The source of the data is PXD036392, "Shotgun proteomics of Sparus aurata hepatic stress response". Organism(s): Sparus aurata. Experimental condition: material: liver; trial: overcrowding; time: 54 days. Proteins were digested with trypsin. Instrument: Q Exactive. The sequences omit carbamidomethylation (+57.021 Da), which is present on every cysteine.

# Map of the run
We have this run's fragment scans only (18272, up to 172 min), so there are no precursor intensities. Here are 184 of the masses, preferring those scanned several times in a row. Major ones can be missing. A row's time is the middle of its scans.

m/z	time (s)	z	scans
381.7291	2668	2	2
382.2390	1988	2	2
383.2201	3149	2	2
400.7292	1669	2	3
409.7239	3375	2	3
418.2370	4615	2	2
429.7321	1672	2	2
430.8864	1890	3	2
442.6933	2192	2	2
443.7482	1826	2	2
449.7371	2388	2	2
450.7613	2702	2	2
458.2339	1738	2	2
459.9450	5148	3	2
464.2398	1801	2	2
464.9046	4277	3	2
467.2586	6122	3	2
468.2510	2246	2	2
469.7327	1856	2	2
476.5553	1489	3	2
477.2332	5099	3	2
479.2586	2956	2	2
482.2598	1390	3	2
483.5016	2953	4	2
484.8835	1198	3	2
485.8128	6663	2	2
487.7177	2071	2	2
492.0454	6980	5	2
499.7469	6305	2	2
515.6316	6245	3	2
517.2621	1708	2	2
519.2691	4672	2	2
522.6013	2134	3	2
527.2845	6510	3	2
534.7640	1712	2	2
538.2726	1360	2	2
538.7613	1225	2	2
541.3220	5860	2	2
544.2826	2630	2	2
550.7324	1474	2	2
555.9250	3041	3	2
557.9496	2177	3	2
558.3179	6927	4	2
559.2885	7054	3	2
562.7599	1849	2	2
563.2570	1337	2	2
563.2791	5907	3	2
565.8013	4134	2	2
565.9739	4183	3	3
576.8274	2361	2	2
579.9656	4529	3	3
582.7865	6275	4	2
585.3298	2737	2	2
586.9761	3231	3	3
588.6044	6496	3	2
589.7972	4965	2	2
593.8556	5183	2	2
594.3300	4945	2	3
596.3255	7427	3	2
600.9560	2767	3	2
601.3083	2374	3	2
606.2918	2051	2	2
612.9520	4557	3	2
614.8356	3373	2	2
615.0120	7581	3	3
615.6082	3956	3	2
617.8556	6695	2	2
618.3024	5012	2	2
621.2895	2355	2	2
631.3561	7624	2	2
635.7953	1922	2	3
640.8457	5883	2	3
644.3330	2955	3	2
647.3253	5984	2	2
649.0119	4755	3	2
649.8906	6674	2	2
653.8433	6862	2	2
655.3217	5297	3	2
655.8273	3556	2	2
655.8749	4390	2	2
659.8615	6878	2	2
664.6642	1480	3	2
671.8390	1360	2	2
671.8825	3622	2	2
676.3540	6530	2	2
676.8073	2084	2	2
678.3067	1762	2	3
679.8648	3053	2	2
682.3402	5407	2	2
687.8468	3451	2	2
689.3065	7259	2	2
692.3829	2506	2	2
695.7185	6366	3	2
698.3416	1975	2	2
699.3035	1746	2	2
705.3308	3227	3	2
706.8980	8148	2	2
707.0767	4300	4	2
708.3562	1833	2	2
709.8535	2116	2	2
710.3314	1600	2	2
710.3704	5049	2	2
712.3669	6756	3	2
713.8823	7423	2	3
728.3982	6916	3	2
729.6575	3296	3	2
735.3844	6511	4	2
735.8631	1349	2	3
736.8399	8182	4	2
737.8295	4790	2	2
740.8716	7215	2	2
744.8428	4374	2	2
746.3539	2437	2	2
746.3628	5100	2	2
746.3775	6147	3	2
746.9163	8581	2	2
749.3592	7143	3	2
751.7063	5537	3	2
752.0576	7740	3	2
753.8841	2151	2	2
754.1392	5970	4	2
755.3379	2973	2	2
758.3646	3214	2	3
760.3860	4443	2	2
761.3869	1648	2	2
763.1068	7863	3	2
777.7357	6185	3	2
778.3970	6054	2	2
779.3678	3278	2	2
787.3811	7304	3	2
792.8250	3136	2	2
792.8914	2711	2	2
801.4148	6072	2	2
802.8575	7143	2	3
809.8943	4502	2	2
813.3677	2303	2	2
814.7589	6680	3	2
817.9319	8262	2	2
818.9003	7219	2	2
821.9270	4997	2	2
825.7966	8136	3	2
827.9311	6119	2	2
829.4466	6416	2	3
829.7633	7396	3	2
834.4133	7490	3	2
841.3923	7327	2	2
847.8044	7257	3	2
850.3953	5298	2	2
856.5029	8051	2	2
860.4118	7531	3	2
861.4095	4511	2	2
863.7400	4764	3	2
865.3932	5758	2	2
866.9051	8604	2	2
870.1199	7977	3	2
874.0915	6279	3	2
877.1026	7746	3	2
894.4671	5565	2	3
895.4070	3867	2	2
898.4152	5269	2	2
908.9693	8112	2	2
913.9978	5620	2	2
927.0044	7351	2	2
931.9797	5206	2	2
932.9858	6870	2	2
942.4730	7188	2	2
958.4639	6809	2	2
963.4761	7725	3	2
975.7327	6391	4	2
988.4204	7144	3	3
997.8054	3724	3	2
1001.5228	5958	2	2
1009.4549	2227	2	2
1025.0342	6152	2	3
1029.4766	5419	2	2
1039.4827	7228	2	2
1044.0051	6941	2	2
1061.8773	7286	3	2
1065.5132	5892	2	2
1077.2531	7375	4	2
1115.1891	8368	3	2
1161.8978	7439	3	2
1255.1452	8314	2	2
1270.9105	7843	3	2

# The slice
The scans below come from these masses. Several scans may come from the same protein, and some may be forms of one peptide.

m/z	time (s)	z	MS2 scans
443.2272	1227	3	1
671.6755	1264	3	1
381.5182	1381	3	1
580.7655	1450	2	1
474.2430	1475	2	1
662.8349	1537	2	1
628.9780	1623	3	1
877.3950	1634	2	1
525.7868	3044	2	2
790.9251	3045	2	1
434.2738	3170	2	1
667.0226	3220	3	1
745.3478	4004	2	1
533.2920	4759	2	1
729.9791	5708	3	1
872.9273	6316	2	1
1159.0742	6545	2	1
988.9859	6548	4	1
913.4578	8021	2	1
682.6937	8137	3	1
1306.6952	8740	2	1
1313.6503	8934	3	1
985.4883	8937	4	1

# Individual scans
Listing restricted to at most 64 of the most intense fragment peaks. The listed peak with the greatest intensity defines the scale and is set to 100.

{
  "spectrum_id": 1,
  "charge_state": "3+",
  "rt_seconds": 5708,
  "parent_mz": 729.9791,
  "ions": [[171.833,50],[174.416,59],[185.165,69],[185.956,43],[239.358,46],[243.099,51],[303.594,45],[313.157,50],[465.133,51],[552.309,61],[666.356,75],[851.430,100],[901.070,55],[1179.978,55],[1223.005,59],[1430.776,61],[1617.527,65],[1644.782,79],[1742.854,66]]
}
Peak labels:
ion	m/z
y4	552.31
y5	666.36
y7	851.43
Sequence: SEEGEFWDNNEGQNYTLR
Assignment confidence: 60%
Other possibilities: anything else, 40%

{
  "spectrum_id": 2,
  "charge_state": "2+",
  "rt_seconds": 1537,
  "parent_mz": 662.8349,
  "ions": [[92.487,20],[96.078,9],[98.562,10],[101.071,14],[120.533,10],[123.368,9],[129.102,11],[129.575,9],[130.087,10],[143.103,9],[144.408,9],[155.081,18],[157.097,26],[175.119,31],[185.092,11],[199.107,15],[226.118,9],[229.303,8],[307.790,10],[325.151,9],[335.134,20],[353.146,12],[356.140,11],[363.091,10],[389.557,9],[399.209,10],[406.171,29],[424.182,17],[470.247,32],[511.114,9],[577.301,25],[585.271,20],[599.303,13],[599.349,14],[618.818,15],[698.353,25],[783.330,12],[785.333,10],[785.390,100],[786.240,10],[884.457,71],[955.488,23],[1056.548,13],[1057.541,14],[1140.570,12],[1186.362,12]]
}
Peak labels:
ion	m/z
y1	175.12
y3	399.21
y4	470.25
y5	585.27
y6	698.35
y7	785.39
y8	884.46
y9	955.49
y10	1056.55
y11++	577.30
b4-NH3	353.15
b5-NH3	424.18
GP internal	155.08
PT internal	199.11
Sequence: NGPTAVSIDASHR
Assignment confidence: 99%
Other possibilities: n/a

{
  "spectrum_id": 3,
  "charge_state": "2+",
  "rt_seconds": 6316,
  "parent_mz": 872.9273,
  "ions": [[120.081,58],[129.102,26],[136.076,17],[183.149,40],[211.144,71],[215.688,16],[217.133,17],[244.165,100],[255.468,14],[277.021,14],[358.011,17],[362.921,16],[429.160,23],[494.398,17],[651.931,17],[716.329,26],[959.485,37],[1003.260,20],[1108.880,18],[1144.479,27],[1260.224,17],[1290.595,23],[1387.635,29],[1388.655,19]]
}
Peak labels:
ion	m/z
y2	244.17
y9	959.49
y12	1290.60
y13	1387.64
b2	211.14
y1-H2O	129.10
a2	183.15
PSDE internal	429.16
imm(F)	120.08
Sequence: LPFPSDEPSALMTDPK
Assignment confidence: 90%
Other possibilities: n/a

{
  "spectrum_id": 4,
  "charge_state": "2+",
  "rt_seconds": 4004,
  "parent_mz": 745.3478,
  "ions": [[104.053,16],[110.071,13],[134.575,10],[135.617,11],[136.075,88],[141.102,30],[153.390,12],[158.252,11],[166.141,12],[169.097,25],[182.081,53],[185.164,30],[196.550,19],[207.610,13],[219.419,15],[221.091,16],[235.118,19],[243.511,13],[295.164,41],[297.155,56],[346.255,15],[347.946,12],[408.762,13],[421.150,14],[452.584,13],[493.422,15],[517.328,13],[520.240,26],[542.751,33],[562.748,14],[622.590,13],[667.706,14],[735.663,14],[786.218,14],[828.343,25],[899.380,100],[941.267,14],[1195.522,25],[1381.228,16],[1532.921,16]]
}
Peak labels:
ion	m/z
y1	182.08
y2	295.16
b2	221.09
b7	828.34
b8	899.38
b11	1195.52
AP-CO internal	141.10
AP internal	169.10
PH internal	235.12
QAP internal	297.16
imm(M)	104.05
imm(H)	110.07
imm(Y)	136.08
Sequence: YGMNPHQAPAQLY
Assignment confidence: 80%
Other possibilities: anything else, 20%

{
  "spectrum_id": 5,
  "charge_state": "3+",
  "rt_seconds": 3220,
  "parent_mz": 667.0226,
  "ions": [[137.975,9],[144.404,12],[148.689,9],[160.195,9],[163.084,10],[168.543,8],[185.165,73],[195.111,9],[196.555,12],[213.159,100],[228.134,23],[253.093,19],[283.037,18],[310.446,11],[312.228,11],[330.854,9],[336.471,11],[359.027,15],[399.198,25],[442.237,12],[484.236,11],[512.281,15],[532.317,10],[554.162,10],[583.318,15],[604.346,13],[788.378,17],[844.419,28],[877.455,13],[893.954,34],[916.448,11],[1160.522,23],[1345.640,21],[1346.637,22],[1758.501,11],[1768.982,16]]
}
Peak labels:
ion	m/z
y3	399.20
y4	512.28
y5	583.32
y8	916.45
y10	1160.52
y12	1345.64
y15++	844.42
y16++	893.95
b2	213.16
b3	312.23
a2	185.17
HD internal	253.09
y12 iso1	1346.64
Sequence: IVVLTQGKDETTMALHDK
Assignment confidence: 90%
Other possibilities: n/a

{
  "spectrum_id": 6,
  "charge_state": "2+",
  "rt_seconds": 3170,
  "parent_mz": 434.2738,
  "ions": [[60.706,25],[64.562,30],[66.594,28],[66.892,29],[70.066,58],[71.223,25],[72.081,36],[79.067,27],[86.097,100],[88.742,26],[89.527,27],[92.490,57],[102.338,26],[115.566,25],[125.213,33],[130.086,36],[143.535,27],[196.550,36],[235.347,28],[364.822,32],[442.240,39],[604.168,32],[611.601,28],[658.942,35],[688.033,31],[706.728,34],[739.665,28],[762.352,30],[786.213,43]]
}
Peak labels:
ion	m/z
y4	442.24
y1-NH3	130.09
imm(L/I)	86.10
Sequence: ALLKSHAK
Assignment confidence: 60%
Other possibilities: anything else, 40%

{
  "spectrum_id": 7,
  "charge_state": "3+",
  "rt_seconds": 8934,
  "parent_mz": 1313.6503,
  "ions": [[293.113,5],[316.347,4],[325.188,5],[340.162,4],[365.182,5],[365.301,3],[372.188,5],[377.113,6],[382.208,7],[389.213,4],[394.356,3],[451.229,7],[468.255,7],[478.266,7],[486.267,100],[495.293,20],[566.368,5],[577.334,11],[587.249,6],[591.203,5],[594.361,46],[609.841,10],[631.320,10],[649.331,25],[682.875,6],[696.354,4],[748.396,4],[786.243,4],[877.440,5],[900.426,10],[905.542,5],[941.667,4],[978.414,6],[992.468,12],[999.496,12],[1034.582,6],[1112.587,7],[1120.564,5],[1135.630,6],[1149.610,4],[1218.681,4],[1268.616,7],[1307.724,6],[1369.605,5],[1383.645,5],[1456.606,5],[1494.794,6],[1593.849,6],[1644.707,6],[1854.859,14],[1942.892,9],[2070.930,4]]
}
Peak labels:
ion	m/z
y3	389.21
y4	486.27
y5	649.33
y6	748.40
y7	877.44
y8	992.47
y10	1268.62
y11	1383.65
y13	1644.71
y15	1854.86
y17	2070.93
b3	325.19
b4	382.21
b5	495.29
b6	594.36
b9	905.54
b10	1034.58
b11	1135.63
b13	1307.72
y3-NH3	372.19
y4-H2O	468.26
b4-NH3	365.18
b5-NH3	478.27
b6-NH3	577.33
b12-H2O	1218.68
a6	566.37
YE internal	293.11
PQN internal	340.16
TCD internal	377.11
PITCD internal	587.25
Sequence: NPLGLVPTLETTAGEVIYESPITCDYLDEVYPQNK
Assignment confidence: 99%
Other possibilities: n/a

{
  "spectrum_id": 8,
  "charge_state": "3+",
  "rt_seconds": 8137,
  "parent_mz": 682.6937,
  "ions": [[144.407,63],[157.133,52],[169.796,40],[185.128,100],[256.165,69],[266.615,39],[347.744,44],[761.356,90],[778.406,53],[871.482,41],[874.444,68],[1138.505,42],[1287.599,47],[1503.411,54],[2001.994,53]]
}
Peak labels:
ion	m/z
y7	761.36
y8	874.44
b2	185.13
b3	256.17
a2	157.13
Sequence: IAALQSFAEQLIGADHYAK
Assignment confidence: 60%
Other possibilities: anything else, 40%

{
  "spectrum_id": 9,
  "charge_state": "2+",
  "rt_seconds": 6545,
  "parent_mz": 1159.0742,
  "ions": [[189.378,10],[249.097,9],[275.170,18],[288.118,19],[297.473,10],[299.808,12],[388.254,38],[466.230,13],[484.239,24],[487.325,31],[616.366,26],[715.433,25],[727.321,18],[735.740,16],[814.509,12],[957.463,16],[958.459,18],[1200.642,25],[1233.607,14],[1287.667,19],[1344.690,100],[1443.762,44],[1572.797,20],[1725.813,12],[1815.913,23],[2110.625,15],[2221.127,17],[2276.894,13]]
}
Peak labels:
ion	m/z
y2	275.17
y3	388.25
y4	487.33
y5	616.37
y6	715.43
y10	1200.64
y11	1287.67
y12	1344.69
y13	1443.76
y14	1572.80
y16	1815.91
b3	288.12
b5-H2O	484.24
b7-H2O	727.32
Sequence: ESALTNEEVGSDLEQVEVLQK
Assignment confidence: 99%
Other possibilities: n/a

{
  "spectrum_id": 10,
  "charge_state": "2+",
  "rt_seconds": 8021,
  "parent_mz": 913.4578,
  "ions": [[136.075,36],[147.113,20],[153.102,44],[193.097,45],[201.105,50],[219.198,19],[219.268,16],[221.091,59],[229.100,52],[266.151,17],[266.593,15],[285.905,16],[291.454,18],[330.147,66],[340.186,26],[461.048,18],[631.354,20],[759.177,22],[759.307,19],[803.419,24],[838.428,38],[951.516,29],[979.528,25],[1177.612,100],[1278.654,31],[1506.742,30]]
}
Peak labels:
ion	m/z
y1	147.11
y8	838.43
y9	951.52
y11	1177.61
y12	1278.65
y14	1506.74
y15++	803.42
b2	221.09
a2	193.10
PM-CO internal	201.11
PM internal	229.10
PMT internal	330.15
PEI internal	340.19
imm(Y)	136.08
Sequence: GYVPMTPEIFSSIAEGK
Assignment confidence: 90%
Other possibilities: n/a

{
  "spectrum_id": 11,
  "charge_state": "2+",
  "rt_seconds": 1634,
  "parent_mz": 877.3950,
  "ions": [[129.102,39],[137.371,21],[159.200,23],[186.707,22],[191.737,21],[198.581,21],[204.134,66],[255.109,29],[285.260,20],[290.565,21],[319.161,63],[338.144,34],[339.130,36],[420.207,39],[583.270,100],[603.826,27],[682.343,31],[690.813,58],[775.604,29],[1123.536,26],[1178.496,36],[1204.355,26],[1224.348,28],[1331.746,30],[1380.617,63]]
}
Peak labels:
ion	m/z
y2	204.13
y3	319.16
y4	420.21
y5	583.27
y6	682.34
y11	1123.54
y13	1380.62
y13++	690.81
y1-H2O	129.10
b3-H2O	255.11
Sequence: QGSTPCQNGAAVYTN[+0.9840]GK
Assignment confidence: 90%
Other possibilities: n/a

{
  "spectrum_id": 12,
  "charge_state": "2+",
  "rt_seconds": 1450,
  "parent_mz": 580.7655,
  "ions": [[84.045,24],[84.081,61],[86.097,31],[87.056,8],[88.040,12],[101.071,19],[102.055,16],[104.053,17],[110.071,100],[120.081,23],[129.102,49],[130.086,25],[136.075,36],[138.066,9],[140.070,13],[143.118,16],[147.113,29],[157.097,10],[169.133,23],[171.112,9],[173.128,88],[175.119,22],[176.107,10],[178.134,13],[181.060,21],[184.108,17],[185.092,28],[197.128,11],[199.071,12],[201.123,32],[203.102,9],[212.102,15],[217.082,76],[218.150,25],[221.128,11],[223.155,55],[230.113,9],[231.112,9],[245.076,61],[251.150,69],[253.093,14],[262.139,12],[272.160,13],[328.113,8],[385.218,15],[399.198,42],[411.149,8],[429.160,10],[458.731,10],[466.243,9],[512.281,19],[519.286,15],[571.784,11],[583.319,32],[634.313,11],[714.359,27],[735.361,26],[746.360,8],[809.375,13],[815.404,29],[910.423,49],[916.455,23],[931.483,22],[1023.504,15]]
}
Compared with scan 5, this peptide measures about 838.53 Da lighter. The peaks in common include scan 5's y3, y4, y5 and y8.
Peak labels:
ion	m/z
y1	147.11
y2	262.14
y3	399.20
y4	512.28
y5	583.32
y6	714.36
y7	815.40
y8	916.46
y8++	458.73
b2	245.08
y1-H2O	129.10
y1-NH3	130.09
b3-H2O	328.11
b4-H2O	429.16
a1	88.04
a2	217.08
imm(E-H2O)	84.05
imm(K-NH3)	84.08
imm(L/I)	86.10
imm(E)	102.06
imm(M)	104.05
imm(H)	110.07
Sequence: DETTMALHDK
Assignment confidence: 99%
Other possibilities: n/a

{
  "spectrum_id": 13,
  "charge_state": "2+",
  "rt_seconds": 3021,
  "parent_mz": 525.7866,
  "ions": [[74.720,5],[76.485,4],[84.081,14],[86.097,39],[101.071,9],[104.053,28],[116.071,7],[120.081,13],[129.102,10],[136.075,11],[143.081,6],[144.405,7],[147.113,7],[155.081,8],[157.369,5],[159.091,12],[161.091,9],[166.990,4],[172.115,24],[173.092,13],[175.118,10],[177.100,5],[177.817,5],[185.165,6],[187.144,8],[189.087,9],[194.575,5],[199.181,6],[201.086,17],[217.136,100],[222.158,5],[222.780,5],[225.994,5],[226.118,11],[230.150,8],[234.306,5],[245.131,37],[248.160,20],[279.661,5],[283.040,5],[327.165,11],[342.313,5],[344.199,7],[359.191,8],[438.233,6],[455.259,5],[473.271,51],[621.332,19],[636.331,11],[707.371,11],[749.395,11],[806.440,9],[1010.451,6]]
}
Peak labels:
ion	m/z
y1	147.11
y2	248.16
y4	473.27
y5	636.33
y6	707.37
y7	806.44
b2	245.13
b3	344.20
y1-H2O	129.10
y2-H2O	230.15
y3-NH3	359.19
y4-H2O	455.26
a2	217.14
PQ internal	226.12
PQT internal	327.17
imm(K-NH3)	84.08
imm(L/I)	86.10
imm(Q)	101.07
imm(M)	104.05
imm(Y)	136.08
Sequence: MLVAYPQTK
Assignment confidence: 99%
Other possibilities: n/a

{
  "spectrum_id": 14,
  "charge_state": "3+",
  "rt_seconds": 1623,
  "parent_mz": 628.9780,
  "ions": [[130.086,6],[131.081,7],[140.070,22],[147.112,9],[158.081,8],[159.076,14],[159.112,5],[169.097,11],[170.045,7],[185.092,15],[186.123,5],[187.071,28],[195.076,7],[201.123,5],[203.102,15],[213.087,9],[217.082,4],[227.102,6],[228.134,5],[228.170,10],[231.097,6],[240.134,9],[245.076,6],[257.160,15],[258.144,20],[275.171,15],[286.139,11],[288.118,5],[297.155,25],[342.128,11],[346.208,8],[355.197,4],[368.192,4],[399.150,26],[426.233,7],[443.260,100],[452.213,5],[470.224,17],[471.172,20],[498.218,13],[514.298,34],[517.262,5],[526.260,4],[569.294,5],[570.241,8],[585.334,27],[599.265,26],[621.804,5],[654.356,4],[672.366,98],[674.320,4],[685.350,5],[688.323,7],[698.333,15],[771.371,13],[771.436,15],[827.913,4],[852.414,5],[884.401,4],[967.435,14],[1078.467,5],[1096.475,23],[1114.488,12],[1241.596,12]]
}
Peak labels:
ion	m/z
y1	147.11
y2	275.17
y3	346.21
y4	443.26
y5	514.30
y6	585.33
y7	672.37
y8	771.44
y12	1241.60
y13++	685.35
y16++	827.91
b2	231.10
b3	288.12
b10	1114.49
y1-NH3	130.09
y2-H2O	257.16
y2-NH3	258.14
y4-NH3	426.23
y7-H2O	654.36
b2-H2O	213.09
b4-H2O	399.15
b5-H2O	498.22
b8-H2O	852.41
b9-H2O	967.44
b10-H2O	1096.48
a2	203.10
TG-CO internal	131.08
TG internal	159.08
AP internal	169.10
GE internal	187.07
ED-CO internal	217.08
PE internal	227.10
VK internal	228.17
AAP internal	240.13
ED internal	245.08
GEV internal	286.14
PAQ internal	297.16
PED internal	342.13
KPE internal	355.20
APAQ internal	368.19
KPED internal	470.22
PEDE internal	471.17
PEDEV internal	570.24
Sequence: ETGEVKPEDEVSAAPAQK
Assignment confidence: 99%
Other possibilities: n/a

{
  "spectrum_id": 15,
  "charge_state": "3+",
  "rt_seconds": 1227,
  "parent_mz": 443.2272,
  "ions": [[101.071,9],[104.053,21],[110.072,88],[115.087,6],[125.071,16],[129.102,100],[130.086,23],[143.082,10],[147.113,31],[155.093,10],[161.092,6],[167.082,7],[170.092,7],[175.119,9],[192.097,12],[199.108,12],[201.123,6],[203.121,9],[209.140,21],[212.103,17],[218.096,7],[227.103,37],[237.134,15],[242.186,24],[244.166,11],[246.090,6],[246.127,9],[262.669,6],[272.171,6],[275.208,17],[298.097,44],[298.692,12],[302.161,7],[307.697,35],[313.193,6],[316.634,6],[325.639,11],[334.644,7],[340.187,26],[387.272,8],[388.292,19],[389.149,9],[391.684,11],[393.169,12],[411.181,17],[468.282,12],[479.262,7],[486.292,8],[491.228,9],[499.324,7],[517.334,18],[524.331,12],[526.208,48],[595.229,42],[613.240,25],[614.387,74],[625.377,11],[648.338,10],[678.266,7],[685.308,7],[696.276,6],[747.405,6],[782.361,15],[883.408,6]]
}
Peak labels:
ion	m/z
y1	147.11
y2	275.21
y3	388.29
y4	517.33
y5	614.39
y5++	307.70
b2	298.10
b3	411.18
b4	526.21
b5	613.24
y1-H2O	129.10
y1-NH3	130.09
y4-H2O	499.32
y5-H2O++	298.69
b3-H2O	393.17
b5-H2O	595.23
b6-H2O	696.28
TP internal	199.11
PE internal	227.10
LK internal	242.19
PEL internal	340.19
CLD internal	389.15
PELK internal	468.28
imm(H)	110.07
Sequence: HCLDSTPELKK
Assignment confidence: 99%
Other possibilities: n/a

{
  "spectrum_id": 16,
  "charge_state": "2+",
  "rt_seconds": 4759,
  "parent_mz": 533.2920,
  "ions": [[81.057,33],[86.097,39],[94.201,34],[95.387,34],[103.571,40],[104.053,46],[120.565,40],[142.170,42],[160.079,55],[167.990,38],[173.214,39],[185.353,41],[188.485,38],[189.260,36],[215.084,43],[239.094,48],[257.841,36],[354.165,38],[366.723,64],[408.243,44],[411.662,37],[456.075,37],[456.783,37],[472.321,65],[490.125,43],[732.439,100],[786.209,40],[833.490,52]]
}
Peak labels:
ion	m/z
y4	472.32
y6	732.44
y6++	366.72
y7	833.49
y7-H2O++	408.24
b2-H2O	215.08
imm(L/I)	86.10
imm(M)	104.05
Sequence: MTTPYALIR
Assignment confidence: 90%
Other possibilities: n/a

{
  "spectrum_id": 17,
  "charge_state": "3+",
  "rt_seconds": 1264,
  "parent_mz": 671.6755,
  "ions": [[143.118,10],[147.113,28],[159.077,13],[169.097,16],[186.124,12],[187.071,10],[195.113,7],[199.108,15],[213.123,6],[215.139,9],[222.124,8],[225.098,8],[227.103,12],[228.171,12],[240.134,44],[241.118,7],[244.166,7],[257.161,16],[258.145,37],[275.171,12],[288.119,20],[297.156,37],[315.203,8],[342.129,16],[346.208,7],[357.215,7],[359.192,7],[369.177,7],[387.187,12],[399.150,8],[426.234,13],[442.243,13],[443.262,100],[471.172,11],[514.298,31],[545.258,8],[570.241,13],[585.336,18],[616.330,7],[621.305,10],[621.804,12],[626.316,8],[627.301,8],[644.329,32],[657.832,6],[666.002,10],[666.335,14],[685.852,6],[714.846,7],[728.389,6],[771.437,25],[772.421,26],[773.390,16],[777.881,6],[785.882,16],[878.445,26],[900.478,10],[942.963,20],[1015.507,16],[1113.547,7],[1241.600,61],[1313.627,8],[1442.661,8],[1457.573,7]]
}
Relative to scan 14, the neutral mass is about 128.09 Da heavier. Recurring here: that scan's y1, y2, y3, y4, y5, y6, y8 and y12. Moved by the same mass: that scan's b2 to 359.19 (b3 here).
Peak labels:
ion	m/z
y1	147.11
y2	275.17
y3	346.21
y4	443.26
y5	514.30
y6	585.34
y8	771.44
y9	900.48
y10	1015.51
y12	1241.60
y12++	621.31
y17++	878.45
y18++	942.96
b2	258.15
b3	359.19
b5	545.26
b6	644.33
b7	772.42
b10	1113.55
b13++	714.85
b15++	785.88
y2-H2O	257.16
y4-NH3	426.23
b2-H2O	240.13
b2-NH3	241.12
b6-H2O	626.32
b6-NH3	627.30
a6	616.33
prec-NH3+++	666.00
TG internal	159.08
AP internal	169.10
GE internal	187.07
PE-CO internal	199.11
PE internal	227.10
VK internal	228.17
ETG internal	288.12
PAQ internal	297.16
PED internal	342.13
EVK internal	357.22
TGEV internal	387.19
PEDE internal	471.17
PEDEV internal	570.24
y12++ iso1	621.80
prec-NH3+++ iso1	666.34
Sequence: KETGEVKPEDEVSAAPAQK
Assignment confidence: 99%
Other possibilities: n/a

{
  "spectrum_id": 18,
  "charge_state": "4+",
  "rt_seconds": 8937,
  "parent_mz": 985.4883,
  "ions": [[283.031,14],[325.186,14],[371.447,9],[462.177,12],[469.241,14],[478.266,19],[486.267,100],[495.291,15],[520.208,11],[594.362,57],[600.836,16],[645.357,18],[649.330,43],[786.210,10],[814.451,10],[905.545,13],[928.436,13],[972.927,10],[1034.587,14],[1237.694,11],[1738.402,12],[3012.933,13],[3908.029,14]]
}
Same neutral mass as scan 7, in a different charge state and at about the same time. Shared peaks include scan 7's b3, b5, b6, b9, b10, y4 and y5.
Peak labels:
ion	m/z
y4	486.27
y5	649.33
b3	325.19
b5	495.29
b6	594.36
b9	905.55
b10	1034.59
y4-NH3	469.24
b5-NH3	478.27
Sequence: NPLGLVPTLETTAGEVIYESPITCDYLDEVYPQNK
Assignment confidence: 60%
Other possibilities: anything else, 40%

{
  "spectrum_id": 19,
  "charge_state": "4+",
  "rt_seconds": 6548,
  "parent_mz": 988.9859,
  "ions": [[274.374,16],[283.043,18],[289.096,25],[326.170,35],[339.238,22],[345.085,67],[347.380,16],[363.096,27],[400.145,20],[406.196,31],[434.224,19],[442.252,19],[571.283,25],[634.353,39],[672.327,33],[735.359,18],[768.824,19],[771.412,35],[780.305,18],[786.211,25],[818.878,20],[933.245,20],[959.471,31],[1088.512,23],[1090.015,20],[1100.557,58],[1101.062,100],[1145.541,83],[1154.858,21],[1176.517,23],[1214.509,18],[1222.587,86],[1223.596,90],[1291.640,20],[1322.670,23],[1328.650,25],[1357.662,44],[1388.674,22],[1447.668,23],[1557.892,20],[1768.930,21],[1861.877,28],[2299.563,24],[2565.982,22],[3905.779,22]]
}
Peak labels:
ion	m/z
y4	434.22
y5	571.28
y6	672.33
y9	959.47
y10	1088.51
y11	1145.54
y17	1861.88
y20++	1100.56
y25++	1328.65
b3	406.20
y24-NH3++	1291.64
b12-H2O	1222.59
PLK internal	339.24
y20++ iso1	1101.06
b12-H2O iso1	1223.60
Sequence: IEYASAFSQTAAGGQGDVPLKPEEFTIGESTVTHTEGK
Assignment confidence: 90%
Other possibilities: n/a

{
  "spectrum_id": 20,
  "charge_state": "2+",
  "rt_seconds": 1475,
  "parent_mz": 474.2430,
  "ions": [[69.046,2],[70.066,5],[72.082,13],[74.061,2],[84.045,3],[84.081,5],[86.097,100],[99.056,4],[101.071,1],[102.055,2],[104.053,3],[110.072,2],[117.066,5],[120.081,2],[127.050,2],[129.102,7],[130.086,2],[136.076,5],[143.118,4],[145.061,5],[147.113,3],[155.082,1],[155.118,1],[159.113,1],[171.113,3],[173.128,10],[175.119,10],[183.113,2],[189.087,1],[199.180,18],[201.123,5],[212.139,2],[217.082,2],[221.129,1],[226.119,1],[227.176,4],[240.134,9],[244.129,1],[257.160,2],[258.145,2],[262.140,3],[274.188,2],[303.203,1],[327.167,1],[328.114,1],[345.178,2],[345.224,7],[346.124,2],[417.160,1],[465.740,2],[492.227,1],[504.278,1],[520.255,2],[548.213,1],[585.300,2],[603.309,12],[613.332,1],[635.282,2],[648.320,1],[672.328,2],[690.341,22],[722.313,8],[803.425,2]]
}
Peak labels:
ion	m/z
y1	175.12
y2	274.19
y3	345.22
y5	603.31
y6	690.34
y7	803.43
b2	145.06
b3	258.15
b4	345.18
y2-NH3	257.16
y5-H2O	585.30
y6-H2O	672.33
b2-H2O	127.05
b3-H2O	240.13
b4-H2O	327.17
a2	117.07
AV-CO internal	143.12
AV internal	171.11
SL-CO internal	173.13
SL-H2O internal	183.11
SE-CO internal	189.09
SL internal	201.12
SE internal	217.08
SEE-H2O internal	328.11
SEE internal	346.12
SEEA internal	417.16
imm(V)	72.08
imm(E-H2O)	84.05
imm(L/I)	86.10
imm(E)	102.06
Sequence: GSLSEEAVR
Assignment confidence: 99%
Other possibilities: n/a

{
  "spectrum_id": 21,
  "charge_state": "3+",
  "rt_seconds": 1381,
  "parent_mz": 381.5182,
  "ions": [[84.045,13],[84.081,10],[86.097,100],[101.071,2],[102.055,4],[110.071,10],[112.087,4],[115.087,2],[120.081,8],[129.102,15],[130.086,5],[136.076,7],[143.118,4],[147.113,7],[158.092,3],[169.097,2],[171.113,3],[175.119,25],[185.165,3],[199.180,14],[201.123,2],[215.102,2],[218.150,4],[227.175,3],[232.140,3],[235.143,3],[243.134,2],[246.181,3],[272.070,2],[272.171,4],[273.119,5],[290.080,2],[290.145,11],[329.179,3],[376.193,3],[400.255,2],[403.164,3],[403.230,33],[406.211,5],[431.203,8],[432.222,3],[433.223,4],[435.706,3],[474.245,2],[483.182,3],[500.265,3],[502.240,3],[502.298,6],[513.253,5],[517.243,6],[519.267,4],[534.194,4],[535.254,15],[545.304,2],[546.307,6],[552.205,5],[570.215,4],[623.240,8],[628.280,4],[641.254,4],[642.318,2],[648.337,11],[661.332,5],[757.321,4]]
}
Peak labels: no assignments
Sequence: none found

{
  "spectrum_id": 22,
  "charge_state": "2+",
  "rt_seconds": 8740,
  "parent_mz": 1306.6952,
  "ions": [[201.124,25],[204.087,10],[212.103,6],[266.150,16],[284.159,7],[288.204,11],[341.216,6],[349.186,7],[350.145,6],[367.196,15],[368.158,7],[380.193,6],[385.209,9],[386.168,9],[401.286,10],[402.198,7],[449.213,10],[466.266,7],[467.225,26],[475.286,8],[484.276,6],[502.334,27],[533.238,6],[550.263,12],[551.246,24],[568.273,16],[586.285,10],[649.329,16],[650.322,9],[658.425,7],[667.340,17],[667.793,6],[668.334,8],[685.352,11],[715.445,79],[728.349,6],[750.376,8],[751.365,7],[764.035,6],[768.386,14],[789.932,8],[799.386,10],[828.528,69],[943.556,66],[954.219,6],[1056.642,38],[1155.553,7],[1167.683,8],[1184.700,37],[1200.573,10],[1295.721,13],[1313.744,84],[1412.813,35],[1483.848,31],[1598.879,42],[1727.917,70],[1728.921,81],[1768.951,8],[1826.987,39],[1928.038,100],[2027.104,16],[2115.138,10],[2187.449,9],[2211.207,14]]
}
Peak labels:
ion	m/z
y2	288.20
y3	401.29
y4	502.33
y6	658.43
y7	715.45
y8	828.53
y9	943.56
y10	1056.64
y11	1184.70
y12	1313.74
y13	1412.81
y14	1483.85
y15	1598.88
y16	1727.92
y17	1826.99
y18	1928.04
y19	2027.10
y21	2211.21
b2	201.12
b4	402.20
b6	586.29
b7	685.35
b12	1200.57
y11-NH3	1167.68
y12-H2O	1295.72
b6-H2O	568.27
b7-H2O	667.34
b8-H2O	768.39
NP internal	212.10
PSV-H2O internal	266.15
PSV internal	284.16
PSVT internal	385.21
SNPS internal	386.17
PSVTV internal	484.28
y16 iso1	1728.92
Sequence: TVSNPSVTVEDAVEQIDIGGVTLLR
Assignment confidence: 99%
Other possibilities: n/a

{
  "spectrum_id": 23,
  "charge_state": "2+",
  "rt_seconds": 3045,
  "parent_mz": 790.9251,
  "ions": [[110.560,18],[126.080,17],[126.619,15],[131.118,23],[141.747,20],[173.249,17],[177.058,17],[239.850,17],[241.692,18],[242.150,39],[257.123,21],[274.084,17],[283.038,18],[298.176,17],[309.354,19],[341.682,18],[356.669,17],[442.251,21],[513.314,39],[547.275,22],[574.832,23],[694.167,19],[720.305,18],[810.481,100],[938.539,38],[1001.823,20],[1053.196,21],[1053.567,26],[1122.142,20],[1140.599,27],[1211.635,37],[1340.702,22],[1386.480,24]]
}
Peak labels:
ion	m/z
y4	513.31
y7	810.48
y8	938.54
y9	1053.57
y10	1140.60
y11	1211.64
b2	242.15
PLS internal	298.18
Sequence: IQQASDQPLSPQLR
Assignment confidence: 99%
Other possibilities: n/a

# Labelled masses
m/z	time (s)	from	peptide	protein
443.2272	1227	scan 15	HCLDSTPELKK	GSTO1
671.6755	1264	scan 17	KETGEVKPEDEVSAAPAQK	COPB1
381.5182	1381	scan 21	unassigned	-
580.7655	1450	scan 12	DETTMALHDK	ADK
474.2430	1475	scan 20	GSLSEEAVR	ATIC
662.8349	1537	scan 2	NGPTAVSIDASHR	Si:dkey-267n13.1 (A0A671UJQ7)
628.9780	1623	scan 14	ETGEVKPEDEVSAAPAQK	COPB1
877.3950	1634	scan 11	QGSTPCQNGAAVYTN[+0.9840]GK	ELOVL1
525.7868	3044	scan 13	MLVAYPQTK	Alpha-1 globin (Q19LH3)
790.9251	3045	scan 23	IQQASDQPLSPQLR	long-chain-fatty-acid--CoA ligase (A0A671Y3E7)
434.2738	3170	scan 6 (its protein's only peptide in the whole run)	ALLKSHAK (uncertain)	YME1L1, if the peptide is right (rests on one peptide)
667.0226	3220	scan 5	IVVLTQGKDETTMALHDK	ADK
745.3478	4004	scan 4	YGMNPHQAPAQLY (uncertain)	ATIC, if the peptide is right
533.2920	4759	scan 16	MTTPYALIR	long-chain-fatty-acid--CoA ligase (A0A671Y3E7)
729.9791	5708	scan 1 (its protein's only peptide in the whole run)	SEEGEFWDNNEGQNYTLR (uncertain)	PPP1R3G, if the peptide is right (rests on one peptide)
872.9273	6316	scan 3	LPFPSDEPSALMTDPK	GPX1
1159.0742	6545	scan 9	ESALTNEEVGSDLEQVEVLQK	SPTAN1
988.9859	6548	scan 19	IEYASAFSQTAAGGQGDVPLKPEEFTIGESTVTHTEGK	mydgf
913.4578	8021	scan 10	GYVPMTPEIFSSIAEGK	long-chain-fatty-acid--CoA ligase (A0A671Y3E7)
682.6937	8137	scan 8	IAALQSFAEQLIGADHYAK (uncertain)	SPTAN1, if the peptide is right
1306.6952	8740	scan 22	TVSNPSVTVEDAVEQIDIGGVTLLR	ATIC
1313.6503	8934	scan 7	NPLGLVPTLETTAGEVIYESPITCDYLDEVYPQNK	GSTO1
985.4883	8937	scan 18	NPLGLVPTLETTAGEVIYESPITCDYLDEVYPQNK (uncertain)	GSTO1, if the peptide is right

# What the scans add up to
- Scans 5 and 12: 2 peptides of adenosine kinase (ADK, A0A671YU26). These scans cover residues 287-304 of its 405 residues.
- Scans 7 and 15: 2 peptides of Glutathione S-transferase omega (GSTO1, A0A671WJM6). These scans cover residues 65-99 and 190-200 of its 239 residues. Scan 18 may belong here too.
- Scans 10, 16 and 23: 3 peptides of long-chain-fatty-acid--CoA ligase (LOC115579707, A0A671Y3E7). These scans cover residues 212-225, 404-412 and 614-630 of its 633 residues.
- Scans 14 and 17: 2 peptides of Coatomer subunit beta (COPB1, A0A671UWT9). These scans cover residues 495-513 of its 953 residues.
- Scans 20 and 22: 2 peptides of Bifunctional purine biosynthesis protein ATIC (ATIC, A0A671WYC6). These scans cover residues 109-133 and 407-415 of its 591 residues. Scan 4 may belong here too.